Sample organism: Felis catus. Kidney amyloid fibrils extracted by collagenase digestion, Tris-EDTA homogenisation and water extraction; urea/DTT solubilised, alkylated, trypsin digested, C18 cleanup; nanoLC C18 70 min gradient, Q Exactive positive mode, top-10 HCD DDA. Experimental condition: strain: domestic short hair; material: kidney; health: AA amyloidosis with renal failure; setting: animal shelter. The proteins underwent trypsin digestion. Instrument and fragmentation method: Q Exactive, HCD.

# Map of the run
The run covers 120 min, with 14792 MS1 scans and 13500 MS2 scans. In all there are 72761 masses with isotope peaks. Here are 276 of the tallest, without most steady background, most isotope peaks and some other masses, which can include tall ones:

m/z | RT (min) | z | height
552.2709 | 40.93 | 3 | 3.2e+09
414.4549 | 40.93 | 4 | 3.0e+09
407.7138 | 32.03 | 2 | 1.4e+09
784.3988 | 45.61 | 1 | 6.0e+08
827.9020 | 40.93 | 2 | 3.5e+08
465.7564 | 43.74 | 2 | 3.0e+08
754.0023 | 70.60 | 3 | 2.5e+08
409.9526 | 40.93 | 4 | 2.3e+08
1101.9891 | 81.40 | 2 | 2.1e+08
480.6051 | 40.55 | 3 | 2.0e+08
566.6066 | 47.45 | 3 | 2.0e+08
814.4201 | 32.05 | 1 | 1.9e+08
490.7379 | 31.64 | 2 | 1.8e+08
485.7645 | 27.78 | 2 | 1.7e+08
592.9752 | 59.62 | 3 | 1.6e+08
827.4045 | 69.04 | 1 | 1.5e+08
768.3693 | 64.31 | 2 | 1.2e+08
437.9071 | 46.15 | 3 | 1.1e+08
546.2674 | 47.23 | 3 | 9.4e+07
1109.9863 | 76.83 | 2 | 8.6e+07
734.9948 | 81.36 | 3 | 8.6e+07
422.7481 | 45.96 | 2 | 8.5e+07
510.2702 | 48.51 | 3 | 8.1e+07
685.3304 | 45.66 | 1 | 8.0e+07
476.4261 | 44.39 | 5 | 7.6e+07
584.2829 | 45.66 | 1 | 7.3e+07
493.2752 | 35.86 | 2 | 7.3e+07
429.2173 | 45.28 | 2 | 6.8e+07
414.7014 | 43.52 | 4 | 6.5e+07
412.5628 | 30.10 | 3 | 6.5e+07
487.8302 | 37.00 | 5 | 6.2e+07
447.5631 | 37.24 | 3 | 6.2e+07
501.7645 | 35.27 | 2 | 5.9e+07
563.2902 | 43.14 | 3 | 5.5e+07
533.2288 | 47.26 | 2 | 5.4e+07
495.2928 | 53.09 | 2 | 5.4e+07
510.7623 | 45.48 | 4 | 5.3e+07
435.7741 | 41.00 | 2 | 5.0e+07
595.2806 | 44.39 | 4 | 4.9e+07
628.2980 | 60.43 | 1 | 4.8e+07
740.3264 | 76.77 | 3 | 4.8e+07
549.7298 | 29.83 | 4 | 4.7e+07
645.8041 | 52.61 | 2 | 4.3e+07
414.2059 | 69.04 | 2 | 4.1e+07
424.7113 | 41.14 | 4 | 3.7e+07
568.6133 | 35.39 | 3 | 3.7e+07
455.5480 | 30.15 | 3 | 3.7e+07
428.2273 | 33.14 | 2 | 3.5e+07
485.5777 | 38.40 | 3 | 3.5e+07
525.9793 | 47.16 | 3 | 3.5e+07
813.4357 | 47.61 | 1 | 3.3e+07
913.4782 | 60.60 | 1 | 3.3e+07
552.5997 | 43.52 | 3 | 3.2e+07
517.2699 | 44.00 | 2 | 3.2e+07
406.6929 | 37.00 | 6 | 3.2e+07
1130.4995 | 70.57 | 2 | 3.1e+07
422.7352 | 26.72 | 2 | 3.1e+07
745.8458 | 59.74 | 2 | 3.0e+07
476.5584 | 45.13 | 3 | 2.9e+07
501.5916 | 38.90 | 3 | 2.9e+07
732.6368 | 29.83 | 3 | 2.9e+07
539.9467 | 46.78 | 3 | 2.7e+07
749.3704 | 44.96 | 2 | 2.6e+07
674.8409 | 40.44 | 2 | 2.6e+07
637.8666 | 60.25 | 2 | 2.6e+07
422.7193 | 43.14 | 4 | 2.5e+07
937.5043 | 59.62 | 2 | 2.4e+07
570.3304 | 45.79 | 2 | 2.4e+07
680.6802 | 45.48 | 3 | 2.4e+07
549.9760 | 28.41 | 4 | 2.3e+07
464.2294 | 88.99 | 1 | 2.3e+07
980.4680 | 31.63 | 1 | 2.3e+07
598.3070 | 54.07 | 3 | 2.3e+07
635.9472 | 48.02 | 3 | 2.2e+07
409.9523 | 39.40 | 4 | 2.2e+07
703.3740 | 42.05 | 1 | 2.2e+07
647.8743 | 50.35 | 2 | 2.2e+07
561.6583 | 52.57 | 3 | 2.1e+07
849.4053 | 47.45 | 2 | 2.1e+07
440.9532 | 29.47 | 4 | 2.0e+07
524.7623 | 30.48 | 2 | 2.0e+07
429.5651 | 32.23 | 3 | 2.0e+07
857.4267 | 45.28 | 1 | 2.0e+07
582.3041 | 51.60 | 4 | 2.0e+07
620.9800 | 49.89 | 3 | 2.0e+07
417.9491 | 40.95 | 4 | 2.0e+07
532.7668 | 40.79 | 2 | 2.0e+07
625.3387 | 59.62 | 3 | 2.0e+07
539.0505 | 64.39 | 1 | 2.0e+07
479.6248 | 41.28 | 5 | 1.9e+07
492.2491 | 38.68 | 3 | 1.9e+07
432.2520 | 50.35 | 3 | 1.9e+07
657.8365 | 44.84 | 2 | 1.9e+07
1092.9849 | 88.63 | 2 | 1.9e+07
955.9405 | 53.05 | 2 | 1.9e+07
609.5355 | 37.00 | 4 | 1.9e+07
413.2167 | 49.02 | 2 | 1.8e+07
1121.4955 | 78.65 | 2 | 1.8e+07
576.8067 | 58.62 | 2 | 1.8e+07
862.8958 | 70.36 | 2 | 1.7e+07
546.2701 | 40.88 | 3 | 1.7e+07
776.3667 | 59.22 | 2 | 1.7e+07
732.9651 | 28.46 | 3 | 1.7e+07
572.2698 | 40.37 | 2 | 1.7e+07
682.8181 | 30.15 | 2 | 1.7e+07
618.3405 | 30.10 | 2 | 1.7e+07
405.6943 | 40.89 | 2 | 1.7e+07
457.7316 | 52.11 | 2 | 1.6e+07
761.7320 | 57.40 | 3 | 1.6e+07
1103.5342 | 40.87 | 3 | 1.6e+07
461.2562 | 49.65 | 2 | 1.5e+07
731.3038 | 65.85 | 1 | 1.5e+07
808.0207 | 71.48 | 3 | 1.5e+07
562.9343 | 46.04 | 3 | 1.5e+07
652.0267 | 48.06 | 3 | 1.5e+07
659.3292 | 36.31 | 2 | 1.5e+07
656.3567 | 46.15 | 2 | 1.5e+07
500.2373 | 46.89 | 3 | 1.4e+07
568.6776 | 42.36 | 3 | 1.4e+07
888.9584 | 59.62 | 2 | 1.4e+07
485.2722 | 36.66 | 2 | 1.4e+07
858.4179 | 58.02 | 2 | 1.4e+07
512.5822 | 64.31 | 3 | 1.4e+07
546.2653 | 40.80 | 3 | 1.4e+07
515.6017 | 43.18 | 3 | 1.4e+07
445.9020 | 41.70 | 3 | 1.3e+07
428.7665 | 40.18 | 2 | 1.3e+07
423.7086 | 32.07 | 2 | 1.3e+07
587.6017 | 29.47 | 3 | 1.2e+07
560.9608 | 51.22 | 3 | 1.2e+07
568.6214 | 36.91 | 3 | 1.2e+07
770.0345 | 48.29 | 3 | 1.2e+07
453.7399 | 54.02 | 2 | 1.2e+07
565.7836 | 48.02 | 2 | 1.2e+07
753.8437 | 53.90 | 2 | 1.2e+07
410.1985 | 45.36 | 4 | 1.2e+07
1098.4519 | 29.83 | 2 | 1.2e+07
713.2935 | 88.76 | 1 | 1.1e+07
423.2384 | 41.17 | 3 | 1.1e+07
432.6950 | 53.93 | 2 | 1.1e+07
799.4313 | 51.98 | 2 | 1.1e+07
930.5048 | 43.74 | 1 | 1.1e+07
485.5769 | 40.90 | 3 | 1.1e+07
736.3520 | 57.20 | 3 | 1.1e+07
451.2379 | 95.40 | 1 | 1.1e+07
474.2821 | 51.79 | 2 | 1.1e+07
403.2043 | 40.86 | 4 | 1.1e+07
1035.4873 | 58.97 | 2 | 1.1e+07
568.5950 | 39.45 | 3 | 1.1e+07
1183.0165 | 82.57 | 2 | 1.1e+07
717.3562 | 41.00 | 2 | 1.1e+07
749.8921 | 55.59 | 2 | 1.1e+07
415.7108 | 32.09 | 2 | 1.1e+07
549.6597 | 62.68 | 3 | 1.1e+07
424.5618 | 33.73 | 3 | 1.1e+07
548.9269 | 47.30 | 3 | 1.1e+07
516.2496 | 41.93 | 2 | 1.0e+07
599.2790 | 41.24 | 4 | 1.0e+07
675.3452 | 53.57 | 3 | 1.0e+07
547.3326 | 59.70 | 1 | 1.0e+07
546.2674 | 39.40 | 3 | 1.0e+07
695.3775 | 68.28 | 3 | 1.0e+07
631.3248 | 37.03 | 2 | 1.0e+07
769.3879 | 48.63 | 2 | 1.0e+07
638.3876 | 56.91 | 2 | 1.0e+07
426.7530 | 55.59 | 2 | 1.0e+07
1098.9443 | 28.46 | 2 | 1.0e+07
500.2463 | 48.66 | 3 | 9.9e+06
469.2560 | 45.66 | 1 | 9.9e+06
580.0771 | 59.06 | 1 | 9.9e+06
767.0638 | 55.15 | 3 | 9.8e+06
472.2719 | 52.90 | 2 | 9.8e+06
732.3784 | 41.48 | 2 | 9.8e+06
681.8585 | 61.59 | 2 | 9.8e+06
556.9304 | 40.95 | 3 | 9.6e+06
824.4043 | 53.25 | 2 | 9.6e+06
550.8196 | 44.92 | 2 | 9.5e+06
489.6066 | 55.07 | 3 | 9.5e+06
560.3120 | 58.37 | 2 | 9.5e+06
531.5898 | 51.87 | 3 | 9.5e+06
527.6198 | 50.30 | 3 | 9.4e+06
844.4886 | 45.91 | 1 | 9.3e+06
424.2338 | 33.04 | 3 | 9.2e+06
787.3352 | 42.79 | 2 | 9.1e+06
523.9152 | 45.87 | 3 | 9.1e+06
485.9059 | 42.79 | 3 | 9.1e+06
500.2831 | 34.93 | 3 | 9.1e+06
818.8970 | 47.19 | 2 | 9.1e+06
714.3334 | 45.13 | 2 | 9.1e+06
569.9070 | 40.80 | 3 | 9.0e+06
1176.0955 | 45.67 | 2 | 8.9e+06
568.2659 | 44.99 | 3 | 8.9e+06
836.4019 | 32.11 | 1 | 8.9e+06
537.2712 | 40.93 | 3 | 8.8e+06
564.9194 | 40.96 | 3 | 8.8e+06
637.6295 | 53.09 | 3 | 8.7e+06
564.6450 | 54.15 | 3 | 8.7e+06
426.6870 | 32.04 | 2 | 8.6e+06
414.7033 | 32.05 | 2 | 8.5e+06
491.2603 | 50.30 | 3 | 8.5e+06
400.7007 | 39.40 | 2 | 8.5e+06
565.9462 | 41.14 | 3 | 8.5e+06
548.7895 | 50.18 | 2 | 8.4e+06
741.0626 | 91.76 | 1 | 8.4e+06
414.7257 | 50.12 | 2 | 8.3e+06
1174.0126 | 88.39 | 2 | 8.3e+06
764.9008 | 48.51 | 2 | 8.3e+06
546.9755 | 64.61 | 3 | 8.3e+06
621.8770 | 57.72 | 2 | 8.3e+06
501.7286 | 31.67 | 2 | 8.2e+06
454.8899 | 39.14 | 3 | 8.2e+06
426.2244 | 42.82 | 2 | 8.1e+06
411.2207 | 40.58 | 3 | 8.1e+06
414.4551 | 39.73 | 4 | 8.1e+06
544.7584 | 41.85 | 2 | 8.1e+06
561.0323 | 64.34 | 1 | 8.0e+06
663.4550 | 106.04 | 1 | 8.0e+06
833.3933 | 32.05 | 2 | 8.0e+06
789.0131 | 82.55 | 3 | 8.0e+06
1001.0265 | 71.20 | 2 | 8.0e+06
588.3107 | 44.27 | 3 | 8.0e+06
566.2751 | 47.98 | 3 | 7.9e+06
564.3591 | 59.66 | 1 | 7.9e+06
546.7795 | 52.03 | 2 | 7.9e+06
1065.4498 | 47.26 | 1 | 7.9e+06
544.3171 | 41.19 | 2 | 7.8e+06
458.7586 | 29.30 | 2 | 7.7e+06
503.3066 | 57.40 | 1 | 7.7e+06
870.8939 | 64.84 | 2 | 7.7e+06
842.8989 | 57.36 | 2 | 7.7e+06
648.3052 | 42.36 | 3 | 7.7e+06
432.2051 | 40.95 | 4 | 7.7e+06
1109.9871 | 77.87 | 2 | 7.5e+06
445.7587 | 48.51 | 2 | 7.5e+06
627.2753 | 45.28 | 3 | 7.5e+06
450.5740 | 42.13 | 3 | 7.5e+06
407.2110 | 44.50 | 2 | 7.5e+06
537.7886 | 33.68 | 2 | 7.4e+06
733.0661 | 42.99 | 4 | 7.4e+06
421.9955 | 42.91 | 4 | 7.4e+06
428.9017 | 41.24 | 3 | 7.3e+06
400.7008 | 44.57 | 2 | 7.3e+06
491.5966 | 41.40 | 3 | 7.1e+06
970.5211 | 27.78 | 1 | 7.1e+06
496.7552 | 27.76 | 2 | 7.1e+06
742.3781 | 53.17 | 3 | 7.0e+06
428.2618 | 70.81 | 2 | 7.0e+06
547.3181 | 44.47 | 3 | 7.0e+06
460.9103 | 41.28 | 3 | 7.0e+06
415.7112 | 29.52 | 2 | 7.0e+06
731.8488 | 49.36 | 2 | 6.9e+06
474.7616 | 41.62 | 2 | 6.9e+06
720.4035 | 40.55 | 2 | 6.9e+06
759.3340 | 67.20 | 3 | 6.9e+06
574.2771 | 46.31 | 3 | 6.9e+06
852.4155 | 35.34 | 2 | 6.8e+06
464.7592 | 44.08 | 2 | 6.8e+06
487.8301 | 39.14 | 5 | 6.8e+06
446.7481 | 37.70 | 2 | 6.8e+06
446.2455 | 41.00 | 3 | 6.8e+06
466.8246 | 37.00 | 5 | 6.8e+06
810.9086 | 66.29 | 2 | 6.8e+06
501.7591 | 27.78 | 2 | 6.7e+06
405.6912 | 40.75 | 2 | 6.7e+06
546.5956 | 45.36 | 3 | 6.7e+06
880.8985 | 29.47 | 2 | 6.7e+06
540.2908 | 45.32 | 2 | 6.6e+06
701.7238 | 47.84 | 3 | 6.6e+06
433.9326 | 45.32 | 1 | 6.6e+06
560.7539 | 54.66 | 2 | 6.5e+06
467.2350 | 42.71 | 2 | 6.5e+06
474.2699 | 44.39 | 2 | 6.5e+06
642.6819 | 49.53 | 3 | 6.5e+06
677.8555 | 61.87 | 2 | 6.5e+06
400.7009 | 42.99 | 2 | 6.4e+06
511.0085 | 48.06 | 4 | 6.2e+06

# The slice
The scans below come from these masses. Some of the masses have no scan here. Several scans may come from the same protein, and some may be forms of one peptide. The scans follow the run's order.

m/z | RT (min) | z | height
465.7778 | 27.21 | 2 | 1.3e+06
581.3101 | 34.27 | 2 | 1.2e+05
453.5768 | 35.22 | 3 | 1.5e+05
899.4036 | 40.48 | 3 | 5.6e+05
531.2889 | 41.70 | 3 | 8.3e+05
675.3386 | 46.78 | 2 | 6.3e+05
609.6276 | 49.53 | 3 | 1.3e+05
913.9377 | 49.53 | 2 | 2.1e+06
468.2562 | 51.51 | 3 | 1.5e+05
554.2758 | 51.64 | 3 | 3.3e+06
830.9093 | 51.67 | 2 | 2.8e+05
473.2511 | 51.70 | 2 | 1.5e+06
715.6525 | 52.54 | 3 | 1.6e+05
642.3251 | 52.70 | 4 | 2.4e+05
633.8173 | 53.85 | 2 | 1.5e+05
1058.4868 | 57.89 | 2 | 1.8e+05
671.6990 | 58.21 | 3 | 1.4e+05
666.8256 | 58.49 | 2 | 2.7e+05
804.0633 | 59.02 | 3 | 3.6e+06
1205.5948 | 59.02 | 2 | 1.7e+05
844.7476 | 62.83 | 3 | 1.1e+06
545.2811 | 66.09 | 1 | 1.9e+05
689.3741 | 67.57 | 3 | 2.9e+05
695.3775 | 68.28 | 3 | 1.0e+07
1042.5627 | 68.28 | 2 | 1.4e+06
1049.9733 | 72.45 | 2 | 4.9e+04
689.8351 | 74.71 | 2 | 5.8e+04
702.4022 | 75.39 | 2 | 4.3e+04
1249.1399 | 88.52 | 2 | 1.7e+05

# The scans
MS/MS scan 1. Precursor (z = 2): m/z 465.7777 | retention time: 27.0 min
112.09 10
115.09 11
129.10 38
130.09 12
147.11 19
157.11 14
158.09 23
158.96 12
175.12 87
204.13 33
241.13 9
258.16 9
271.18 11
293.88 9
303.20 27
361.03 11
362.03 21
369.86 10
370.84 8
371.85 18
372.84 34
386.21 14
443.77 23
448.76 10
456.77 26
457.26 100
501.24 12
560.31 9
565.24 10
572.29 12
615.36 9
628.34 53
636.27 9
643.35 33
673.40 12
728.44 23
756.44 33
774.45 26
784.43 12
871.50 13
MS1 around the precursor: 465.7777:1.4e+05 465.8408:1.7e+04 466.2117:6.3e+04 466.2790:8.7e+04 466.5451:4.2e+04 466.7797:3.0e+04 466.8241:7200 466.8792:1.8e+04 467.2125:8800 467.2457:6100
Peak labels: 175.12 = y1 +R | 560.31 = y5 | 673.40 = y6 +I | 774.45 = y7 +T | 258.16 = b2 +RT | 643.35 = b6 | 756.44 = b7 +L | 157.11 = y1-H2O | 158.09 = y1-NH3 | 271.18 = y2-NH3 | 241.13 = b2-NH3 | 615.36 = a6 | 728.44 = a7 | 456.77 = prec-H2O++ | 457.26 = prec-NH3++ | 112.09 = imm(R-NH3)
Call: RTINSALR [near certain]

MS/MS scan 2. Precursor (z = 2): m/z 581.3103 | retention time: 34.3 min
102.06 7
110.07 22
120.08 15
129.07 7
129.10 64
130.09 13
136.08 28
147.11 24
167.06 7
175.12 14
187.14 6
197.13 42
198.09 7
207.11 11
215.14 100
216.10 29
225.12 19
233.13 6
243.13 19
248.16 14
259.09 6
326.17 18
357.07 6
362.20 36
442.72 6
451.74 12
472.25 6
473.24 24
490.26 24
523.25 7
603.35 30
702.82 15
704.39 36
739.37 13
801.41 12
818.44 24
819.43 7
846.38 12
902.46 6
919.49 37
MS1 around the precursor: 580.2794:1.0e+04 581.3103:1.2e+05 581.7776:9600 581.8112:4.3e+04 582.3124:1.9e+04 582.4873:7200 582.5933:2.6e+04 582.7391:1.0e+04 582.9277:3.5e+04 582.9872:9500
Peak labels: 147.11 = y1 +K | 248.16 = y2 +T | 362.20 = y3 +N | 490.26 = y4 +Q | 603.35 = y5 +L | 704.39 = y6 +T | 818.44 = y7 +N | 919.49 = y8 +T | 243.13 = b2 +EL | 129.10 = y1-H2O | 130.09 = y1-NH3 | 472.25 = y4-H2O | 473.24 = y4-NH3 | 801.41 = y7-NH3 | 902.46 = y8-NH3 | 451.74 = y8-NH3++ | 225.12 = b2-H2O | 326.17 = b3-H2O | 102.06 = a1 | 215.14 = a2 | 198.09 = int. TN-H2O | 216.10 = int. TN
Call: ELTNTLQNTK [near certain]

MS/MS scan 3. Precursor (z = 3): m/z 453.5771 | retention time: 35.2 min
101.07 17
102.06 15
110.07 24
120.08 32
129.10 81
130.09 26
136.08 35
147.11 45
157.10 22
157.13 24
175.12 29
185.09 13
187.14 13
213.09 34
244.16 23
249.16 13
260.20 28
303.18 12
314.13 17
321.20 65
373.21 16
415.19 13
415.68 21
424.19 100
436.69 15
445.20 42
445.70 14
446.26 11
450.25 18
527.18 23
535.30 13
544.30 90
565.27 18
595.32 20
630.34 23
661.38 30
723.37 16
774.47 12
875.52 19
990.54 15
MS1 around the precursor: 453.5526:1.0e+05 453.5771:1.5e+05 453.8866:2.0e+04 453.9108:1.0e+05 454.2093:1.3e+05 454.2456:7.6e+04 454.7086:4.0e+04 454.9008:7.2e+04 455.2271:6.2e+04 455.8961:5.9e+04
Peak labels: 147.11 = y1 +K | 260.20 = y2 +L | 446.26 = y4 +GE | 661.38 = y6 +SK | 774.47 = y7 +L | 875.52 = y8 +T | 990.54 = y9 +D | 544.30 = y10++ +P | 630.34 = y12++ +GD | 157.10 = b2 +VG | 130.09 = y1-NH3 | 535.30 = y10-H2O++ | 129.10 = a2 | 314.13 = int. PDT | 102.06 = imm(E)
Call: VGDPDTLSKGELK [near certain]

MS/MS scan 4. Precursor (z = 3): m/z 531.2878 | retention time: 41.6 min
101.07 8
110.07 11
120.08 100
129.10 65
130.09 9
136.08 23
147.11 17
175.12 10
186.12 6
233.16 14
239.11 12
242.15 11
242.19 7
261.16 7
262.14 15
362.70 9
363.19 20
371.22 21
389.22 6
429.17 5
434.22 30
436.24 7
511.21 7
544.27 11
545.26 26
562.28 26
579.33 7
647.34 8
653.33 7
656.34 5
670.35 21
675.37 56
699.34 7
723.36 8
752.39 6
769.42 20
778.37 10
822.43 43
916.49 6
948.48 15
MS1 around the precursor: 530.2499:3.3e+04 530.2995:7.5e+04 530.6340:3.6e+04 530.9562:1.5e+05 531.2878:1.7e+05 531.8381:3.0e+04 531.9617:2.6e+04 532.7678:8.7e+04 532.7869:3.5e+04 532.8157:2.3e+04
Peak labels: 147.11 = y1 +K | 262.14 = y2 +D | 363.19 = y3 +T | 434.22 = y4 +A | 562.28 = y5 +Q | 675.37 = y6 +L | 822.43 = y7 +F | 242.19 = b2 +LK | 670.35 = b6 | 769.42 = b7 +V | 916.49 = b8 +F | 129.10 = y1-H2O | 130.09 = y1-NH3 | 544.27 = y5-H2O | 545.26 = y5-NH3 | 653.33 = b6-NH3 | 752.39 = b7-NH3 | 233.16 = int. FL-CO | 242.15 = int. LQ | 261.16 = int. FL | 389.22 = int. FLQ | 429.17 = int. QGEN | 101.07 = imm(Q) | 120.08 = imm(F)
Call: LKQGENVFLQATDK with an M+1 precursor [near certain]

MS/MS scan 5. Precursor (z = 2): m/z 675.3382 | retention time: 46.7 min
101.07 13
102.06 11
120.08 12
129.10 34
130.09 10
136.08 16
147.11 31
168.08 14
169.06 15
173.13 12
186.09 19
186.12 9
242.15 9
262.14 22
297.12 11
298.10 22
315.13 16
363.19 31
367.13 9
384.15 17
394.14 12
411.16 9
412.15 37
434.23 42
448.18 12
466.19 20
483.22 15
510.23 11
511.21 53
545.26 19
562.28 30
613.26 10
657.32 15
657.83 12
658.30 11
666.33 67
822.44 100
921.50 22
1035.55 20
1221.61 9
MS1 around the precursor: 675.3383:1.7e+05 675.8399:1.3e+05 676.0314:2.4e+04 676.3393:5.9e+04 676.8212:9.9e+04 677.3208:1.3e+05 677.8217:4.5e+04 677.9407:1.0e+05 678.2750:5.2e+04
Peak labels: 147.11 = y1 +K | 262.14 = y2 +D | 363.19 = y3 +T | 434.23 = y4 +A | 562.28 = y5 +Q | 822.44 = y7 +FL | 921.50 = y8 +V | 1035.55 = y9 +N | 1221.61 = y11 +GE | 186.09 = b2 +QG | 315.13 = b3 +E | 129.10 = y1-H2O | 130.09 = y1-NH3 | 545.26 = y5-NH3 | 168.08 = b2-H2O | 169.06 = b2-NH3 | 297.12 = b3-H2O | 298.10 = b3-NH3 | 411.16 = b4-H2O | 412.15 = b4-NH3 | 510.23 = b5-H2O | 511.21 = b5-NH3 | 101.07 = a1 | 666.33 = prec-H2O++ | 242.15 = int. LQ | 102.06 = imm(E) | 120.08 = imm(F)
Call: QGENVFLQATDK [near certain]

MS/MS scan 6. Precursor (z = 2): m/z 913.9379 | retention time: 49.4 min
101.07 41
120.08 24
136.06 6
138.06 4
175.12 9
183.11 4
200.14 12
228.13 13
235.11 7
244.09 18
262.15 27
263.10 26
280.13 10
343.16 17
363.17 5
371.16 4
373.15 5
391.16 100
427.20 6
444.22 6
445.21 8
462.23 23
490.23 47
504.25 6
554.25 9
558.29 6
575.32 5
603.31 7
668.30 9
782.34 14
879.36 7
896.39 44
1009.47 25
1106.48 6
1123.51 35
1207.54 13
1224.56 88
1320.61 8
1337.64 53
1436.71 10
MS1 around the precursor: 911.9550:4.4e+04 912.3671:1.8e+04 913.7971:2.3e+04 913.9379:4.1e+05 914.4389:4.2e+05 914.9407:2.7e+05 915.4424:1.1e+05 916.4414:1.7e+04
Peak labels: 175.12 = y1 +R | 262.15 = y2 +S | 554.25 = y4 +YE | 668.30 = y5 +N | 782.34 = y6 +N | 896.39 = y7 +N | 1009.47 = y8 +L | 1123.51 = y9 +N | 1224.56 = y10 +T | 1337.64 = y11 +I | 1436.71 = y12 +V | 263.10 = b2 +FD | 391.16 = b3 +Q | 490.23 = b4 +V | 603.31 = b5 +I | 879.36 = y7-NH3 | 1106.48 = y9-NH3 | 1207.54 = y10-NH3 | 1320.61 = y11-NH3 | 373.15 = b3-H2O | 235.11 = a2 | 363.17 = a3 | 462.23 = a4 | 575.32 = a5 | 200.14 = int. QV-CO | 228.13 = int. QV | 244.09 = int. DQ | 343.16 = int. DQV | 101.07 = imm(Q) | 120.08 = imm(F)
Call: FDQVITNLNNNYESR [near certain]

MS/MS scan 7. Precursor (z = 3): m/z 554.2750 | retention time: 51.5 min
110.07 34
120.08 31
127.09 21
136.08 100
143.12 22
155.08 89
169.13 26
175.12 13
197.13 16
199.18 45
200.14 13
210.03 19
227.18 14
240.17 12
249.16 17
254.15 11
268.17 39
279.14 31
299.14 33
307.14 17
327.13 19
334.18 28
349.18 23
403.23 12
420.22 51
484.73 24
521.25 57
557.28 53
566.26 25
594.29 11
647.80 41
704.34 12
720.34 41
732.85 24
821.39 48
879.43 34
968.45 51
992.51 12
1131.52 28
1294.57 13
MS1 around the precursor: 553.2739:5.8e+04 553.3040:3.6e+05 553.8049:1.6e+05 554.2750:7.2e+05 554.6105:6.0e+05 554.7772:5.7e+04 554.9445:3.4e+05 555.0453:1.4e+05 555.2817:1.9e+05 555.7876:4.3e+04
Peak labels: 175.12 = y1 +R | 349.18 = y3 +SS | 420.22 = y4 +A | 557.28 = y5 +H | 279.14 = y5++ | 720.34 = y6 +Y | 821.39 = y7 +T | 968.45 = y8 +F | 484.73 = y8++ | 1131.52 = y9 +Y | 566.26 = y9++ | 647.80 = y10++ +Y | 704.34 = y11++ +I | 732.85 = y12++ +G | 521.25 = y13+++ +P | 197.13 = b2 +VP | 254.15 = b3 +G | 169.13 = a2 | 127.09 = int. PG-CO | 155.08 = int. PG | 268.17 = int. PGI | 299.14 = int. YY-CO | 327.13 = int. YY | 334.18 = int. GIY | 594.29 = int. PGIYY | 110.07 = imm(H) | 120.08 = imm(F) | 136.08 = imm(Y)
Call: VPGIYYFTYHASSR [near certain]

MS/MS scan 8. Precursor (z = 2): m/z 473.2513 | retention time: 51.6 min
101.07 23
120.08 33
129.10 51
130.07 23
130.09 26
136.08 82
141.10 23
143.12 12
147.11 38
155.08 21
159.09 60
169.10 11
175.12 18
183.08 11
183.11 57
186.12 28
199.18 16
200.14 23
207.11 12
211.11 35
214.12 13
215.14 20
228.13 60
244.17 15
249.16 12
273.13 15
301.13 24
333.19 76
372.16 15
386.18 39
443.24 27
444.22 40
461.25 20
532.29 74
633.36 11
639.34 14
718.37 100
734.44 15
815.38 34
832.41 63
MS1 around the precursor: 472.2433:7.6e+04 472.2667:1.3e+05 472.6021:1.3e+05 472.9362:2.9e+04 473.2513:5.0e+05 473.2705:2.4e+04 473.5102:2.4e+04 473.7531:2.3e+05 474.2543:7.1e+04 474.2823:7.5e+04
Peak labels: 147.11 = y1 +K | 333.19 = y2 +W | 461.25 = y3 +Q | 532.29 = y4 +A | 718.37 = y5 +W | 832.41 = y6 +N | 228.13 = b2 +IN | 129.10 = y1-H2O | 130.09 = y1-NH3 | 443.24 = y3-H2O | 444.22 = y3-NH3 | 815.38 = y6-NH3 | 211.11 = b2-NH3 | 200.14 = a2 | 273.13 = int. NW-CO | 301.13 = int. NW | 372.16 = int. NWA | 386.18 = int. WAQ | 101.07 = imm(Q) | 159.09 = imm(W)
Call: INWAQWK [near certain]

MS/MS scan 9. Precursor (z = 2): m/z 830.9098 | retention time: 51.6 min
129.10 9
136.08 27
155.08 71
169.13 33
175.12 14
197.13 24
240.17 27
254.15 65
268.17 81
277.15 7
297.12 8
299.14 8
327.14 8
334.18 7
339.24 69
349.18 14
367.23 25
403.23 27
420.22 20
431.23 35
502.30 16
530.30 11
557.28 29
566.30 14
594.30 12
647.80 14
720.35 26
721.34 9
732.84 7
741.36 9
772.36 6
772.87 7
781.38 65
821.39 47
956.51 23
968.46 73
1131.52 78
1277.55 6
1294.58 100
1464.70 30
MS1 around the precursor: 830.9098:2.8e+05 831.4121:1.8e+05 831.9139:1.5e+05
The same neutral mass as scan 7, at another charge and at about the same time. The peaks in common include that scan's y4, y5, y6, y7, y8, y9, y10++ and y12++.
Peak labels: 175.12 = y1 +R | 349.18 = y3 +SS | 420.22 = y4 +A | 557.28 = y5 +H | 720.35 = y6 +Y | 821.39 = y7 +T | 968.46 = y8 +F | 1131.52 = y9 +Y | 1294.58 = y10 +Y | 647.80 = y10++ | 1464.70 = y12 +GI | 732.84 = y12++ | 781.38 = y13++ +P | 197.13 = b2 +VP | 254.15 = b3 +G | 367.23 = b4 +I | 530.30 = b5 +Y | 1277.55 = y10-NH3 | 772.36 = y13-H2O++ | 169.13 = a2 | 339.24 = a4 | 502.30 = a5 | 155.08 = int. PG | 268.17 = int. PGI | 277.15 = int. IY | 299.14 = int. YY-CO | 327.14 = int. YY | 334.18 = int. GIY | 431.23 = int. PGIY | 594.30 = int. PGIYY | 741.36 = int. PGIYYF | 136.08 = imm(Y) | 772.87 = y13-H2O++ iso1
Call: VPGIYYFTYHASSR [near certain]

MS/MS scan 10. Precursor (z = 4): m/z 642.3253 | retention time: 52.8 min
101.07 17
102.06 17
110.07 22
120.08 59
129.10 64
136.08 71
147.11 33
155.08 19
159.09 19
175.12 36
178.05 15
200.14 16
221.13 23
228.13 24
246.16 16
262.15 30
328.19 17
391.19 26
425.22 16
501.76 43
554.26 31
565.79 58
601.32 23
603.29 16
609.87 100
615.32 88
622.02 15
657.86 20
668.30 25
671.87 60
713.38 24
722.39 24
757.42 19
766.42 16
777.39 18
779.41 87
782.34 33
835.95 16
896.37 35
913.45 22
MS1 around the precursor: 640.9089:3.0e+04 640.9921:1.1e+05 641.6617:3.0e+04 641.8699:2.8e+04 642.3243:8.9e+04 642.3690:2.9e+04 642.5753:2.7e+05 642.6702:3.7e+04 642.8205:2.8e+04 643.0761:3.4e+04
Against scan 6, the neutral mass is about 739.41 Da heavier. Recurring here: that scan's y1, y2, y4, y5, y6 and y7.
Peak labels: 175.12 = y1 +R | 262.15 = y2 +S | 391.19 = y3 +E | 554.26 = y4 +Y | 668.30 = y5 +N | 782.34 = y6 +N | 896.37 = y7 +N | 501.76 = b8++ | 565.79 = b9++ +Q | 615.32 = b10++ +V | 671.87 = b11++ +I | 722.39 = b12++ +T | 779.41 = b13++ +N | 835.95 = b14++ +L | 713.38 = b12-H2O++ | 200.14 = int. QV-CO | 228.13 = int. QV | 101.07 = imm(Q) | 102.06 = imm(E) | 120.08 = imm(F) | 136.08 = imm(Y)
Call: RDQAIRFDQVITNLNNNYESR [near certain]

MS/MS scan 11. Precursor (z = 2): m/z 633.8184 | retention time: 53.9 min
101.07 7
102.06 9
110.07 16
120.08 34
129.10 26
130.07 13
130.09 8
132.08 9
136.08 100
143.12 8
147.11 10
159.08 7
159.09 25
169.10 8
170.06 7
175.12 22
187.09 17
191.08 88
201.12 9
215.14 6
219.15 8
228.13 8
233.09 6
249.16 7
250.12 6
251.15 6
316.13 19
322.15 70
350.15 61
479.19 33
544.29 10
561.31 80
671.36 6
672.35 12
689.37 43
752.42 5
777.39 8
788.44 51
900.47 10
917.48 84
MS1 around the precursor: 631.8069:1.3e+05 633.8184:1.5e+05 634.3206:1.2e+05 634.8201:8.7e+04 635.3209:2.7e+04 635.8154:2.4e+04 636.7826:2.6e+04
Peak labels: 175.12 = y1 +R | 561.31 = y5 | 689.37 = y6 +Q | 788.44 = y7 +V | 917.48 = y8 +E | 350.15 = b2 +YW | 479.19 = b3 +E | 544.29 = y5-NH3 | 672.35 = y6-NH3 | 322.15 = a2 | 169.10 = int. PA | 228.13 = int. VQ | 316.13 = int. WE | 101.07 = imm(Q) | 102.06 = imm(E) | 120.08 = imm(F) | 136.08 = imm(Y) | 159.09 = imm(W)
Call: YWEVQPAAFR [near certain]

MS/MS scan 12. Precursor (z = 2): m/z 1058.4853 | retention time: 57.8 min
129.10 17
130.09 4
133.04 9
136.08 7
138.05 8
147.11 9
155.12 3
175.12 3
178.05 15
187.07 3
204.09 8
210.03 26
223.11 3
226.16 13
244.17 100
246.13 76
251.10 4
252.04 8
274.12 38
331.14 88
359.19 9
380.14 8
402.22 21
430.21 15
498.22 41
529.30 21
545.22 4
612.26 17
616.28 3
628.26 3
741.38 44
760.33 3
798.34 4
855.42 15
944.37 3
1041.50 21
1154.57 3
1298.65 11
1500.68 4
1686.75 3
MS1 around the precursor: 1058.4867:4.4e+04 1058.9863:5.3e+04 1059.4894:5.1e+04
Peak labels: 147.11 = y1 +K | 244.17 = y2 +P | 359.19 = y3 +D | 529.30 = y5 +GI | 741.38 = y7 +PD | 855.42 = y8 +N | 1041.50 = y9 +W | 1298.65 = y12 +GSI | 1686.75 = y16 | 274.12 = b2 +C(cam)I | 331.14 = b3 +G | 430.21 = b4 +V | 616.28 = b6 +GE | 129.10 = y1-H2O | 130.09 = y1-NH3 | 226.16 = y2-H2O | 944.37 = b10-H2O | 133.04 = a1 | 246.13 = a2 | 402.22 = a4 | 187.07 = int. GE | 498.22 = int. PDGID
Call: C(cam)IGVGESDGSIWNPDGIDPK [near certain]

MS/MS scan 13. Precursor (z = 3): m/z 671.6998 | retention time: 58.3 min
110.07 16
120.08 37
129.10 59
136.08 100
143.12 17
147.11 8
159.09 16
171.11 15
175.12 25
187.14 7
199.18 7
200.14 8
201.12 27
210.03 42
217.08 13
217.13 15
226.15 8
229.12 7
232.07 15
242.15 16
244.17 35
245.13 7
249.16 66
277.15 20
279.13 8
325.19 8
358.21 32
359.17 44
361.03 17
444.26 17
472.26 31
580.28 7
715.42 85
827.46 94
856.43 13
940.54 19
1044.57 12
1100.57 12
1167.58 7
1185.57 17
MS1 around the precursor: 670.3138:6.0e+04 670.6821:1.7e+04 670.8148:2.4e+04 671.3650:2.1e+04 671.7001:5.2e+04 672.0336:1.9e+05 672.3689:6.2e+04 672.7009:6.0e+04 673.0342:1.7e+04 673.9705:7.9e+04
Peak labels: 147.11 = y1 +K | 244.17 = y2 +P | 715.42 = y6 | 358.21 = y6++ | 1044.57 = y9 +SEI | 277.15 = b2 +LY | 856.43 = b7 | 129.10 = y1-H2O | 226.15 = y2-H2O | 1167.58 = b10-H2O | 249.16 = a2 | 201.12 = int. LS | 217.08 = int. SE | 217.13 = int. PF-CO | 242.15 = int. QL | 245.13 = int. PF | 325.19 = int. NLP | 359.17 = int. PFN | 472.26 = int. IPFN | 110.07 = imm(H) | 120.08 = imm(F) | 136.08 = imm(Y)
Call: LYLSHNQLSEIPFNLPK [very likely]

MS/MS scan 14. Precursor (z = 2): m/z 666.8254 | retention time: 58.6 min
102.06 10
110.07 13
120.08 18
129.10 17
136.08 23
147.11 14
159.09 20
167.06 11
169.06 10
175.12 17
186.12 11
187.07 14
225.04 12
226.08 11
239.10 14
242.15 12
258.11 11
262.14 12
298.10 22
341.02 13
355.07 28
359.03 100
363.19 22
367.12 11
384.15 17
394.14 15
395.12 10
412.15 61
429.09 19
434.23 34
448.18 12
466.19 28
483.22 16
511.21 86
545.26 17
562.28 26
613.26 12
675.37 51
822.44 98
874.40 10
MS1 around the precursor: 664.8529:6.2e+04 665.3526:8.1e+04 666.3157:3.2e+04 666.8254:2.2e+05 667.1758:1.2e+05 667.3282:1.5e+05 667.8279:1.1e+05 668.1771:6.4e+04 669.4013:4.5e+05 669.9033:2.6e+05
Against scan 5, this peptide measures about 17.03 Da lighter. Recurring here: scan 5's y1, y2, y3, y4, y5 and y7. Shifted by that mass: scan 5's b2 to 169.06, b3 to 298.10.
Peak labels: 147.11 = y1 +K | 262.14 = y2 +D | 363.19 = y3 +T | 434.23 = y4 +A | 562.28 = y5 +Q | 675.37 = y6 +L | 822.44 = y7 +F | 169.06 = b2 +(pyro)-QG | 298.10 = b3 +E | 412.15 = b4 +N | 511.21 = b5 +V | 129.10 = y1-H2O | 545.26 = y5-NH3 | 394.14 = b4-H2O | 395.12 = b4-NH3 | 384.15 = a4 | 483.22 = a5 | 187.07 = int. GE | 242.15 = int. LQ | 102.06 = imm(E) | 120.08 = imm(F)
Call: (pyro)-QGENVFLQATDK [near certain]

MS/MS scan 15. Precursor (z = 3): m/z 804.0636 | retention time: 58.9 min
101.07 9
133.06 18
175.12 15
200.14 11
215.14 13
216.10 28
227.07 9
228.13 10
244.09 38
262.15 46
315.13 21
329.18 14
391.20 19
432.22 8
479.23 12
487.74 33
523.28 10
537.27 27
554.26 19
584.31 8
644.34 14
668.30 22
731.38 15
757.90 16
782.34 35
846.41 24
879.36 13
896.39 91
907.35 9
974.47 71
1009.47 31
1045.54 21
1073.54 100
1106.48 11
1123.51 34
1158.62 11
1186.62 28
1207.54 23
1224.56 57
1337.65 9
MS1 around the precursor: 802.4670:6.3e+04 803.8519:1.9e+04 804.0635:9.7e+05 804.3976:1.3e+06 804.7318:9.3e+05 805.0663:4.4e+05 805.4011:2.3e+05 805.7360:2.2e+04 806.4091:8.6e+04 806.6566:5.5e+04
Relative to scan 10, the neutral mass is about 156.10 Da lighter. Recurring here: that scan's y1, y2, y3, y4, y5, y6 and y7. Moved by the same mass, divided by the ion's charge: that scan's b9++ to 487.74 (b8++ here), b10++ to 537.27 (b9++ here), b12++ to 644.34 (b11++ here), b14++ to 757.90 (b13++ here).
Peak labels: 175.12 = y1 +R | 262.15 = y2 +S | 391.20 = y3 +E | 554.26 = y4 +Y | 668.30 = y5 +N | 782.34 = y6 +N | 896.39 = y7 +N | 1009.47 = y8 +L | 1123.51 = y9 +N | 1224.56 = y10 +T | 1337.65 = y11 +I | 244.09 = b2 +DQ | 315.13 = b3 +A | 584.31 = b5 +IR | 731.38 = b6 +F | 846.41 = b7 +D | 974.47 = b8 +Q | 487.74 = b8++ | 1073.54 = b9 +V | 537.27 = b9++ | 1186.62 = b10 +I | 644.34 = b11++ +T | 757.90 = b13++ +NL | 879.36 = y7-NH3 | 1106.48 = y9-NH3 | 1207.54 = y10-NH3 | 227.07 = b2-NH3 | 479.23 = b8-NH3++ | 216.10 = a2 | 1045.54 = a9 | 1158.62 = a10 | 200.14 = int. QV-CO | 215.14 = int. IT | 228.13 = int. QV | 329.18 = int. ITN | 101.07 = imm(Q)
Call: DQAIRFDQVITNLNNNYESR [near certain]

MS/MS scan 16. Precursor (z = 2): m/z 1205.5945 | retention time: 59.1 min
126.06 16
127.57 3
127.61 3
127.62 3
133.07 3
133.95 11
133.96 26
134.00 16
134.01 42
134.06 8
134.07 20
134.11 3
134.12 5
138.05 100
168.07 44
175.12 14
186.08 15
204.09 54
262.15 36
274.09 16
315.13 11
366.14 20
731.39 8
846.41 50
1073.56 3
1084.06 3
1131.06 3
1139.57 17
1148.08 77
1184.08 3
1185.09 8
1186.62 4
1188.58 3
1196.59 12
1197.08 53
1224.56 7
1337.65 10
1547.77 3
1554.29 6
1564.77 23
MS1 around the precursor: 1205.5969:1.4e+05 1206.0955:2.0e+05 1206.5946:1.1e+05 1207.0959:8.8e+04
Same neutral mass as scan 15, at another charge and at about the same time. The peaks in common include scan 15's b3, b6, b7, b10, y1, y2, y10 and y11.
Peak labels: 175.12 = y1 +R | 262.15 = y2 +S | 1224.56 = y10 | 1337.65 = y11 +I | 1564.77 = y13 +QV | 1084.06 = y18++ | 1148.08 = y19++ +Q | 315.13 = b3 +DQA | 731.39 = b6 +IRF | 846.41 = b7 +D | 1186.62 = b10 +QVI | 1547.77 = y13-NH3 | 1139.57 = y19-NH3++ | 1196.59 = prec-H2O++ | 1197.08 = prec-NH3++
Call: DQAIRFDQVITNLNNNYESR [very likely]

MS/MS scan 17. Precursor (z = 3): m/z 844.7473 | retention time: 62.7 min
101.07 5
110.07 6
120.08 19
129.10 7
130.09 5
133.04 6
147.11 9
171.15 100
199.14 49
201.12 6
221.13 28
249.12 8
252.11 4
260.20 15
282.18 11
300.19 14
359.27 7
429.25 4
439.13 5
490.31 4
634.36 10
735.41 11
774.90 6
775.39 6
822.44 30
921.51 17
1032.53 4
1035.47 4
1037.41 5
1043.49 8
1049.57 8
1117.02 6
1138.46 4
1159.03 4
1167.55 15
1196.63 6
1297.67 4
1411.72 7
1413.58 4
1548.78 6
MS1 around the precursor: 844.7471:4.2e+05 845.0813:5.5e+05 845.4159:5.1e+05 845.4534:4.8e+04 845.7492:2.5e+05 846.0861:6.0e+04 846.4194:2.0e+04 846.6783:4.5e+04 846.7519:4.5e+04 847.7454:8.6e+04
Peak labels: 147.11 = y1 +K | 260.20 = y2 +L | 359.27 = y3 +V | 490.31 = y4 +M | 634.36 = y6 +GS | 735.41 = y7 +T | 822.44 = y8 +S | 921.51 = y9 +V | 1049.57 = y10 +Q | 1196.63 = y11 +F | 1297.67 = y12 +T | 1411.72 = y13 +N | 1548.78 = y14 +H | 774.90 = y14++ | 1043.49 = y18++ | 1117.02 = y19++ +F | 1167.55 = y20++ +T | 199.14 = b2 +VV | 300.19 = b3 +T | 129.10 = y1-H2O | 130.09 = y1-NH3 | 1032.53 = y10-NH3 | 1159.03 = y20-NH3++ | 282.18 = b3-H2O | 429.25 = b4-H2O | 171.15 = a2 | 201.12 = int. VT | 221.13 = int. TF-CO | 249.12 = int. TF | 252.11 = int. HN | 439.13 = int. C(cam)DY | 101.07 = imm(Q) | 110.07 = imm(H) | 120.08 = imm(F) | 133.04 = imm(C(cam)) | 775.39 = y14++ iso1
Call: VVTFC(cam)DYVHNTFQVSTGSMVLK [near certain]

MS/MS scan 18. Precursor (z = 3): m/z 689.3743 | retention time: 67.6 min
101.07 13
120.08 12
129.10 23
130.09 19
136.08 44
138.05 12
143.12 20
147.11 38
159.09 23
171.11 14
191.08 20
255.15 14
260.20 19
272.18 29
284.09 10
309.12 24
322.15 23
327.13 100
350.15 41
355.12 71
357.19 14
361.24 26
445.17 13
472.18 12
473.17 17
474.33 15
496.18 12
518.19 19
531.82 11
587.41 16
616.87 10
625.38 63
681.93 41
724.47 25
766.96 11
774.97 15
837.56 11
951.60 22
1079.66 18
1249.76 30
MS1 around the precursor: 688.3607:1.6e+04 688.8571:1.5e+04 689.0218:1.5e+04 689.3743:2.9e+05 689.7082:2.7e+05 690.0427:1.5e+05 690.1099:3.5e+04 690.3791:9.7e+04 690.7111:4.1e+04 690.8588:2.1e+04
Peak labels: 147.11 = y1 +K | 260.20 = y2 +L | 361.24 = y3 +T | 474.33 = y4 +L | 587.41 = y5 +L | 724.47 = y6 +H | 837.56 = y7 +L | 951.60 = y8 +N | 1079.66 = y9 +Q | 1249.76 = y11 +GL | 625.38 = y11++ | 681.93 = y12++ +L | 774.97 = y13++ +W | 355.12 = b4 | 518.19 = b5 +Y | 129.10 = y1-H2O | 130.09 = y1-NH3 | 531.82 = y9-NH3++ | 616.87 = y11-NH3++ | 327.13 = a4 | 143.12 = int. LG-CO | 171.11 = int. LG | 284.09 = int. DGE(-h2o) | 322.15 = int. YW-CO | 350.15 = int. YW | 357.19 = int. WLG | 101.07 = imm(Q) | 136.08 = imm(Y) | 159.09 = imm(W)
Call: ADGE(-h2o)YWLGLQNLHLLTLK [likely] or AD(-h2o)GEYWLGLQNLHLLTLK [long shot]

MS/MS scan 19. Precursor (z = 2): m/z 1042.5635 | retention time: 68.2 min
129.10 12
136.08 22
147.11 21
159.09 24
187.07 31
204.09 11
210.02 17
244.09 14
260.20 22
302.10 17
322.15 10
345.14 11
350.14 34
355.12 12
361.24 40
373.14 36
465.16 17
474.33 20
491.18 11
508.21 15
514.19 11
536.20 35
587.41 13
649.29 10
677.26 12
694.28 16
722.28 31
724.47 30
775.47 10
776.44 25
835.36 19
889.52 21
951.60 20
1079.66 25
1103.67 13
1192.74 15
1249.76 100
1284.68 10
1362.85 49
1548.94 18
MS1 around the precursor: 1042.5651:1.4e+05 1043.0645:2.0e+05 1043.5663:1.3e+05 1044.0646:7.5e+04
Peak labels: 147.11 = y1 +K | 260.20 = y2 +L | 361.24 = y3 +T | 474.33 = y4 +L | 587.41 = y5 +L | 724.47 = y6 +H | 951.60 = y8 +NL | 1079.66 = y9 +Q | 1192.74 = y10 +L | 1249.76 = y11 +G | 1362.85 = y12 +L | 1548.94 = y13 +W | 187.07 = b2 +AD | 244.09 = b3 +G | 373.14 = b4 +E | 536.20 = b5 +Y | 722.28 = b6 +W | 835.36 = b7 +L | 129.10 = y1-H2O | 355.12 = b4-H2O | 345.14 = a4 | 508.21 = a5 | 302.10 = int. DGE | 465.16 = int. DGEY | 136.08 = imm(Y) | 159.09 = imm(W)
Call: ADGEYWLGLQNLHLLTLK [near certain]

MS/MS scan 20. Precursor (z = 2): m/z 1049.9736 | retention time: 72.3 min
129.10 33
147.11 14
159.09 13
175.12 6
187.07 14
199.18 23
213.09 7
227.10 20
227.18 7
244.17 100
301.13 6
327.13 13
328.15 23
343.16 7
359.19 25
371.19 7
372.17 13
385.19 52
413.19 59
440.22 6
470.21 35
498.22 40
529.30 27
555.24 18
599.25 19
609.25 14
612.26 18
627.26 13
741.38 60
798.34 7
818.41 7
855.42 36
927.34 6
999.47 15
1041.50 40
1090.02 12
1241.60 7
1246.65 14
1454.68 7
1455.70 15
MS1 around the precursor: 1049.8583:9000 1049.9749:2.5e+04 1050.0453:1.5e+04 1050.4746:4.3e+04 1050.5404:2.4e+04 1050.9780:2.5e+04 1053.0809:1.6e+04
Against scan 12, this peptide measures about 17.02 Da lighter. The peaks in common include that scan's y1, y2, y3, y5, y7, y8 and y9. Moved by the same mass: scan 12's b4 to 413.19, b6 to 599.25.
Peak labels: 147.11 = y1 +K | 244.17 = y2 +P | 359.19 = y3 +D | 529.30 = y5 +GI | 741.38 = y7 +PD | 855.42 = y8 +N | 1041.50 = y9 +W | 1241.60 = y11 +SI | 413.19 = b4 | 470.21 = b5 +G | 599.25 = b6 +E | 129.10 = y1-H2O | 927.34 = b10-H2O | 385.19 = a4 | 187.07 = int. GE | 213.09 = int. PD | 301.13 = int. WN | 327.13 = int. NPD | 343.16 = int. GVGE | 498.22 = int. PDGID | 159.09 = imm(W)
Call: C(pyrocam)IGVGESDGSIWNPDGIDPK [likely]

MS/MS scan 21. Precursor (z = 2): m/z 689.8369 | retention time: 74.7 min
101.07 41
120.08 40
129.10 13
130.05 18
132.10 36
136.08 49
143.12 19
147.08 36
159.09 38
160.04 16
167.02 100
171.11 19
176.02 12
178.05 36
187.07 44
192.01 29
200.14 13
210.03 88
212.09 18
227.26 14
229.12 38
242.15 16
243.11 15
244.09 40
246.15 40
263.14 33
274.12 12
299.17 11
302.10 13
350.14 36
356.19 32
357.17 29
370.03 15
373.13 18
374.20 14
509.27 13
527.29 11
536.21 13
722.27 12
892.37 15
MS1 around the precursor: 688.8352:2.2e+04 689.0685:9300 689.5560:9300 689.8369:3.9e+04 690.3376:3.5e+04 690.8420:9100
Relative to scan 19, the neutral mass is about 705.45 Da lighter. Recurring here: that scan's b2, b3, b4, b5 and b6. Shifted by that mass: that scan's y8 to 246.15 (y2 here), y9 to 374.20 (y3 here).
Peak labels: 132.10 = y1 +L | 246.15 = y2 +N | 374.20 = y3 +Q | 187.07 = b2 +AD | 244.09 = b3 +G | 373.13 = b4 +E | 536.21 = b5 +Y | 722.27 = b6 +W | 892.37 = b8 +LG | 229.12 = y2-NH3 | 356.19 = y3-H2O | 357.17 = y3-NH3 | 527.29 = y5-NH3 | 299.17 = int. GLQ | 302.10 = int. DGE | 101.07 = imm(Q) | 136.08 = imm(Y) | 159.09 = imm(W)
Call: ADGEYWLGLQNL [near certain]

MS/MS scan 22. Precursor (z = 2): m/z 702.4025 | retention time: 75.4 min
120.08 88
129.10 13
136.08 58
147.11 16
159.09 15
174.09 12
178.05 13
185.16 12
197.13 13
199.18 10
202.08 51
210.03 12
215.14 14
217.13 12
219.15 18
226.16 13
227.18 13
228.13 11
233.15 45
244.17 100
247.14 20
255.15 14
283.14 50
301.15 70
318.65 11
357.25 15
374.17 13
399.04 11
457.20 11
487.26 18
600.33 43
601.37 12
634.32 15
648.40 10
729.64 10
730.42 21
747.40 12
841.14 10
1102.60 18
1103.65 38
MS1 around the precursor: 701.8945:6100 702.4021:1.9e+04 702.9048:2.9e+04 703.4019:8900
Peak labels: 147.11 = y1 +K | 244.17 = y2 +P | 357.25 = y3 +L | 730.42 = y6 +EML | 1103.65 = y9 +FLI | 202.08 = b2 +NS | 301.15 = b3 +V | 129.10 = y1-H2O | 226.16 = y2-H2O | 283.14 = b3-H2O | 174.09 = a2 | 219.15 = int. VF-CO | 247.14 = int. VF | 374.17 = int. IEM | 487.26 = int. LIEM | 120.08 = imm(F)
Call: NSVFLIEMLLPK [near certain]

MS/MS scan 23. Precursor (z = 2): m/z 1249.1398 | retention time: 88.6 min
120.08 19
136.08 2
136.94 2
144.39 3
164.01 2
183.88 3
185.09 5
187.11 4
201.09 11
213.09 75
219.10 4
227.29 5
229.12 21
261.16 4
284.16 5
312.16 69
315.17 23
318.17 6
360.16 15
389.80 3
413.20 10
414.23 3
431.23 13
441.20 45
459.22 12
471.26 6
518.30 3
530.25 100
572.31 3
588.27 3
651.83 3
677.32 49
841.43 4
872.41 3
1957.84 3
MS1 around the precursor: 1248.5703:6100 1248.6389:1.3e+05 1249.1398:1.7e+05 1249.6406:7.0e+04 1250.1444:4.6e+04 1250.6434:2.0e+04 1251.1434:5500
Peak labels: 219.10 = y2 +EA | 318.17 = y3 +V | 530.25 = y5 +PD | 677.32 = y6 +F | 315.17 = b3 +NSL | 414.23 = b4 +V | 471.26 = b5 +G | 201.09 = y2-H2O | 185.09 = int. PD-CO | 213.09 = int. PD | 229.12 = int. VE | 261.16 = int. IF | 312.16 = int. PDV | 360.16 = int. FPD | 441.20 = int. PDVE | 459.22 = int. FPDV | 120.08 = imm(F)
Call: NSLVGIEGANSIFSGFLLFPDVEA with an M+1 precursor [very likely]

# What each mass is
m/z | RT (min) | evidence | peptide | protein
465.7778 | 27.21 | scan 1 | RTINSALR | ADIA
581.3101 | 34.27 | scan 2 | ELTNTLQNTK | S100A12 (E3UTY8)
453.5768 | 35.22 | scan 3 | VGDPDTLSKGELK | S100A12 (E3UTY8)
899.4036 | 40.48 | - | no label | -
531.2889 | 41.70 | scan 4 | LKQGENVFLQATDK with an M+1 precursor | ADIA
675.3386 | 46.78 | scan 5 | QGENVFLQATDK | ADIA
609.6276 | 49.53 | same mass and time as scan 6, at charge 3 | FDQVITNLNNNYESR | ADIA
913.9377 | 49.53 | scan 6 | FDQVITNLNNNYESR | ADIA
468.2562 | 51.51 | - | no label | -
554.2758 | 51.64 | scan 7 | VPGIYYFTYHASSR | ADIA
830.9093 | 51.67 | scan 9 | VPGIYYFTYHASSR | ADIA
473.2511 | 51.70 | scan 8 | INWAQWK | MFAP4
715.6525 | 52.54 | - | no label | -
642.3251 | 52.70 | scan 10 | RDQAIRFDQVITNLNNNYESR | ADIA
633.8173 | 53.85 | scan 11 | YWEVQPAAFR | ASPN
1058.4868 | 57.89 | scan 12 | C(cam)IGVGESDGSIWNPDGIDPK | GLUD1
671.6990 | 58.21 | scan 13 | LYLSHNQLSEIPFNLPK | ASPN
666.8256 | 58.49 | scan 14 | (pyro)-QGENVFLQATDK | ADIA
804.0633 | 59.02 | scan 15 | DQAIRFDQVITNLNNNYESR | ADIA
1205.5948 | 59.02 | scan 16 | DQAIRFDQVITNLNNNYESR | ADIA
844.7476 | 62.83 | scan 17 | VVTFC(cam)DYVHNTFQVSTGSMVLK | ADIA
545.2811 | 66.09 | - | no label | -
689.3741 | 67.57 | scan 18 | ADGE(-h2o)YWLGLQNLHLLTLK (site uncertain) | MFAP4
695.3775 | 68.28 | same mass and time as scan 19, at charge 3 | ADGEYWLGLQNLHLLTLK | MFAP4
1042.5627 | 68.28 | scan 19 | ADGEYWLGLQNLHLLTLK | MFAP4
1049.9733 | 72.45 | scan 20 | C(pyrocam)IGVGESDGSIWNPDGIDPK (uncertain) | GLUD1, if the peptide is right
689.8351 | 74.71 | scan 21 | ADGEYWLGLQNL | MFAP4
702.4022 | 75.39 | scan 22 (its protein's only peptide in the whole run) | NSVFLIEMLLPK | AOC1 (rests on one peptide)
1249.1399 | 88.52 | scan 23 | NSLVGIEGANSIFSGFLLFPDVEA with an M+1 precursor | ADIA

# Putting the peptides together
- Scans 1, 4, 5, 6, 7, 9, 10, 14, 15, 16, 17 and 23: 9 peptides of Adiponectin A (ADIA, A0A3B0IPC1). These scans cover residues 129-157, 165-178 and 195-254 of its 254 residues.
- Scans 2 and 3: 2 peptides of S100A12 (E3UTY8). These scans cover residues 22-34 and 40-49 of its 92 residues.
- Scans 8, 18, 19 and 21: 3 peptides of Fibrinogen C-terminal domain-containing protein (MFAP4, A0ABI8A1L0). These scans cover residues 106-123 and 362-368 of its 384 residues.
- Scans 11 and 13: 2 peptides of Asporin (ASPN, A0ABI7X2L0). These scans cover residues 147-163 and 348-357 of its 372 residues.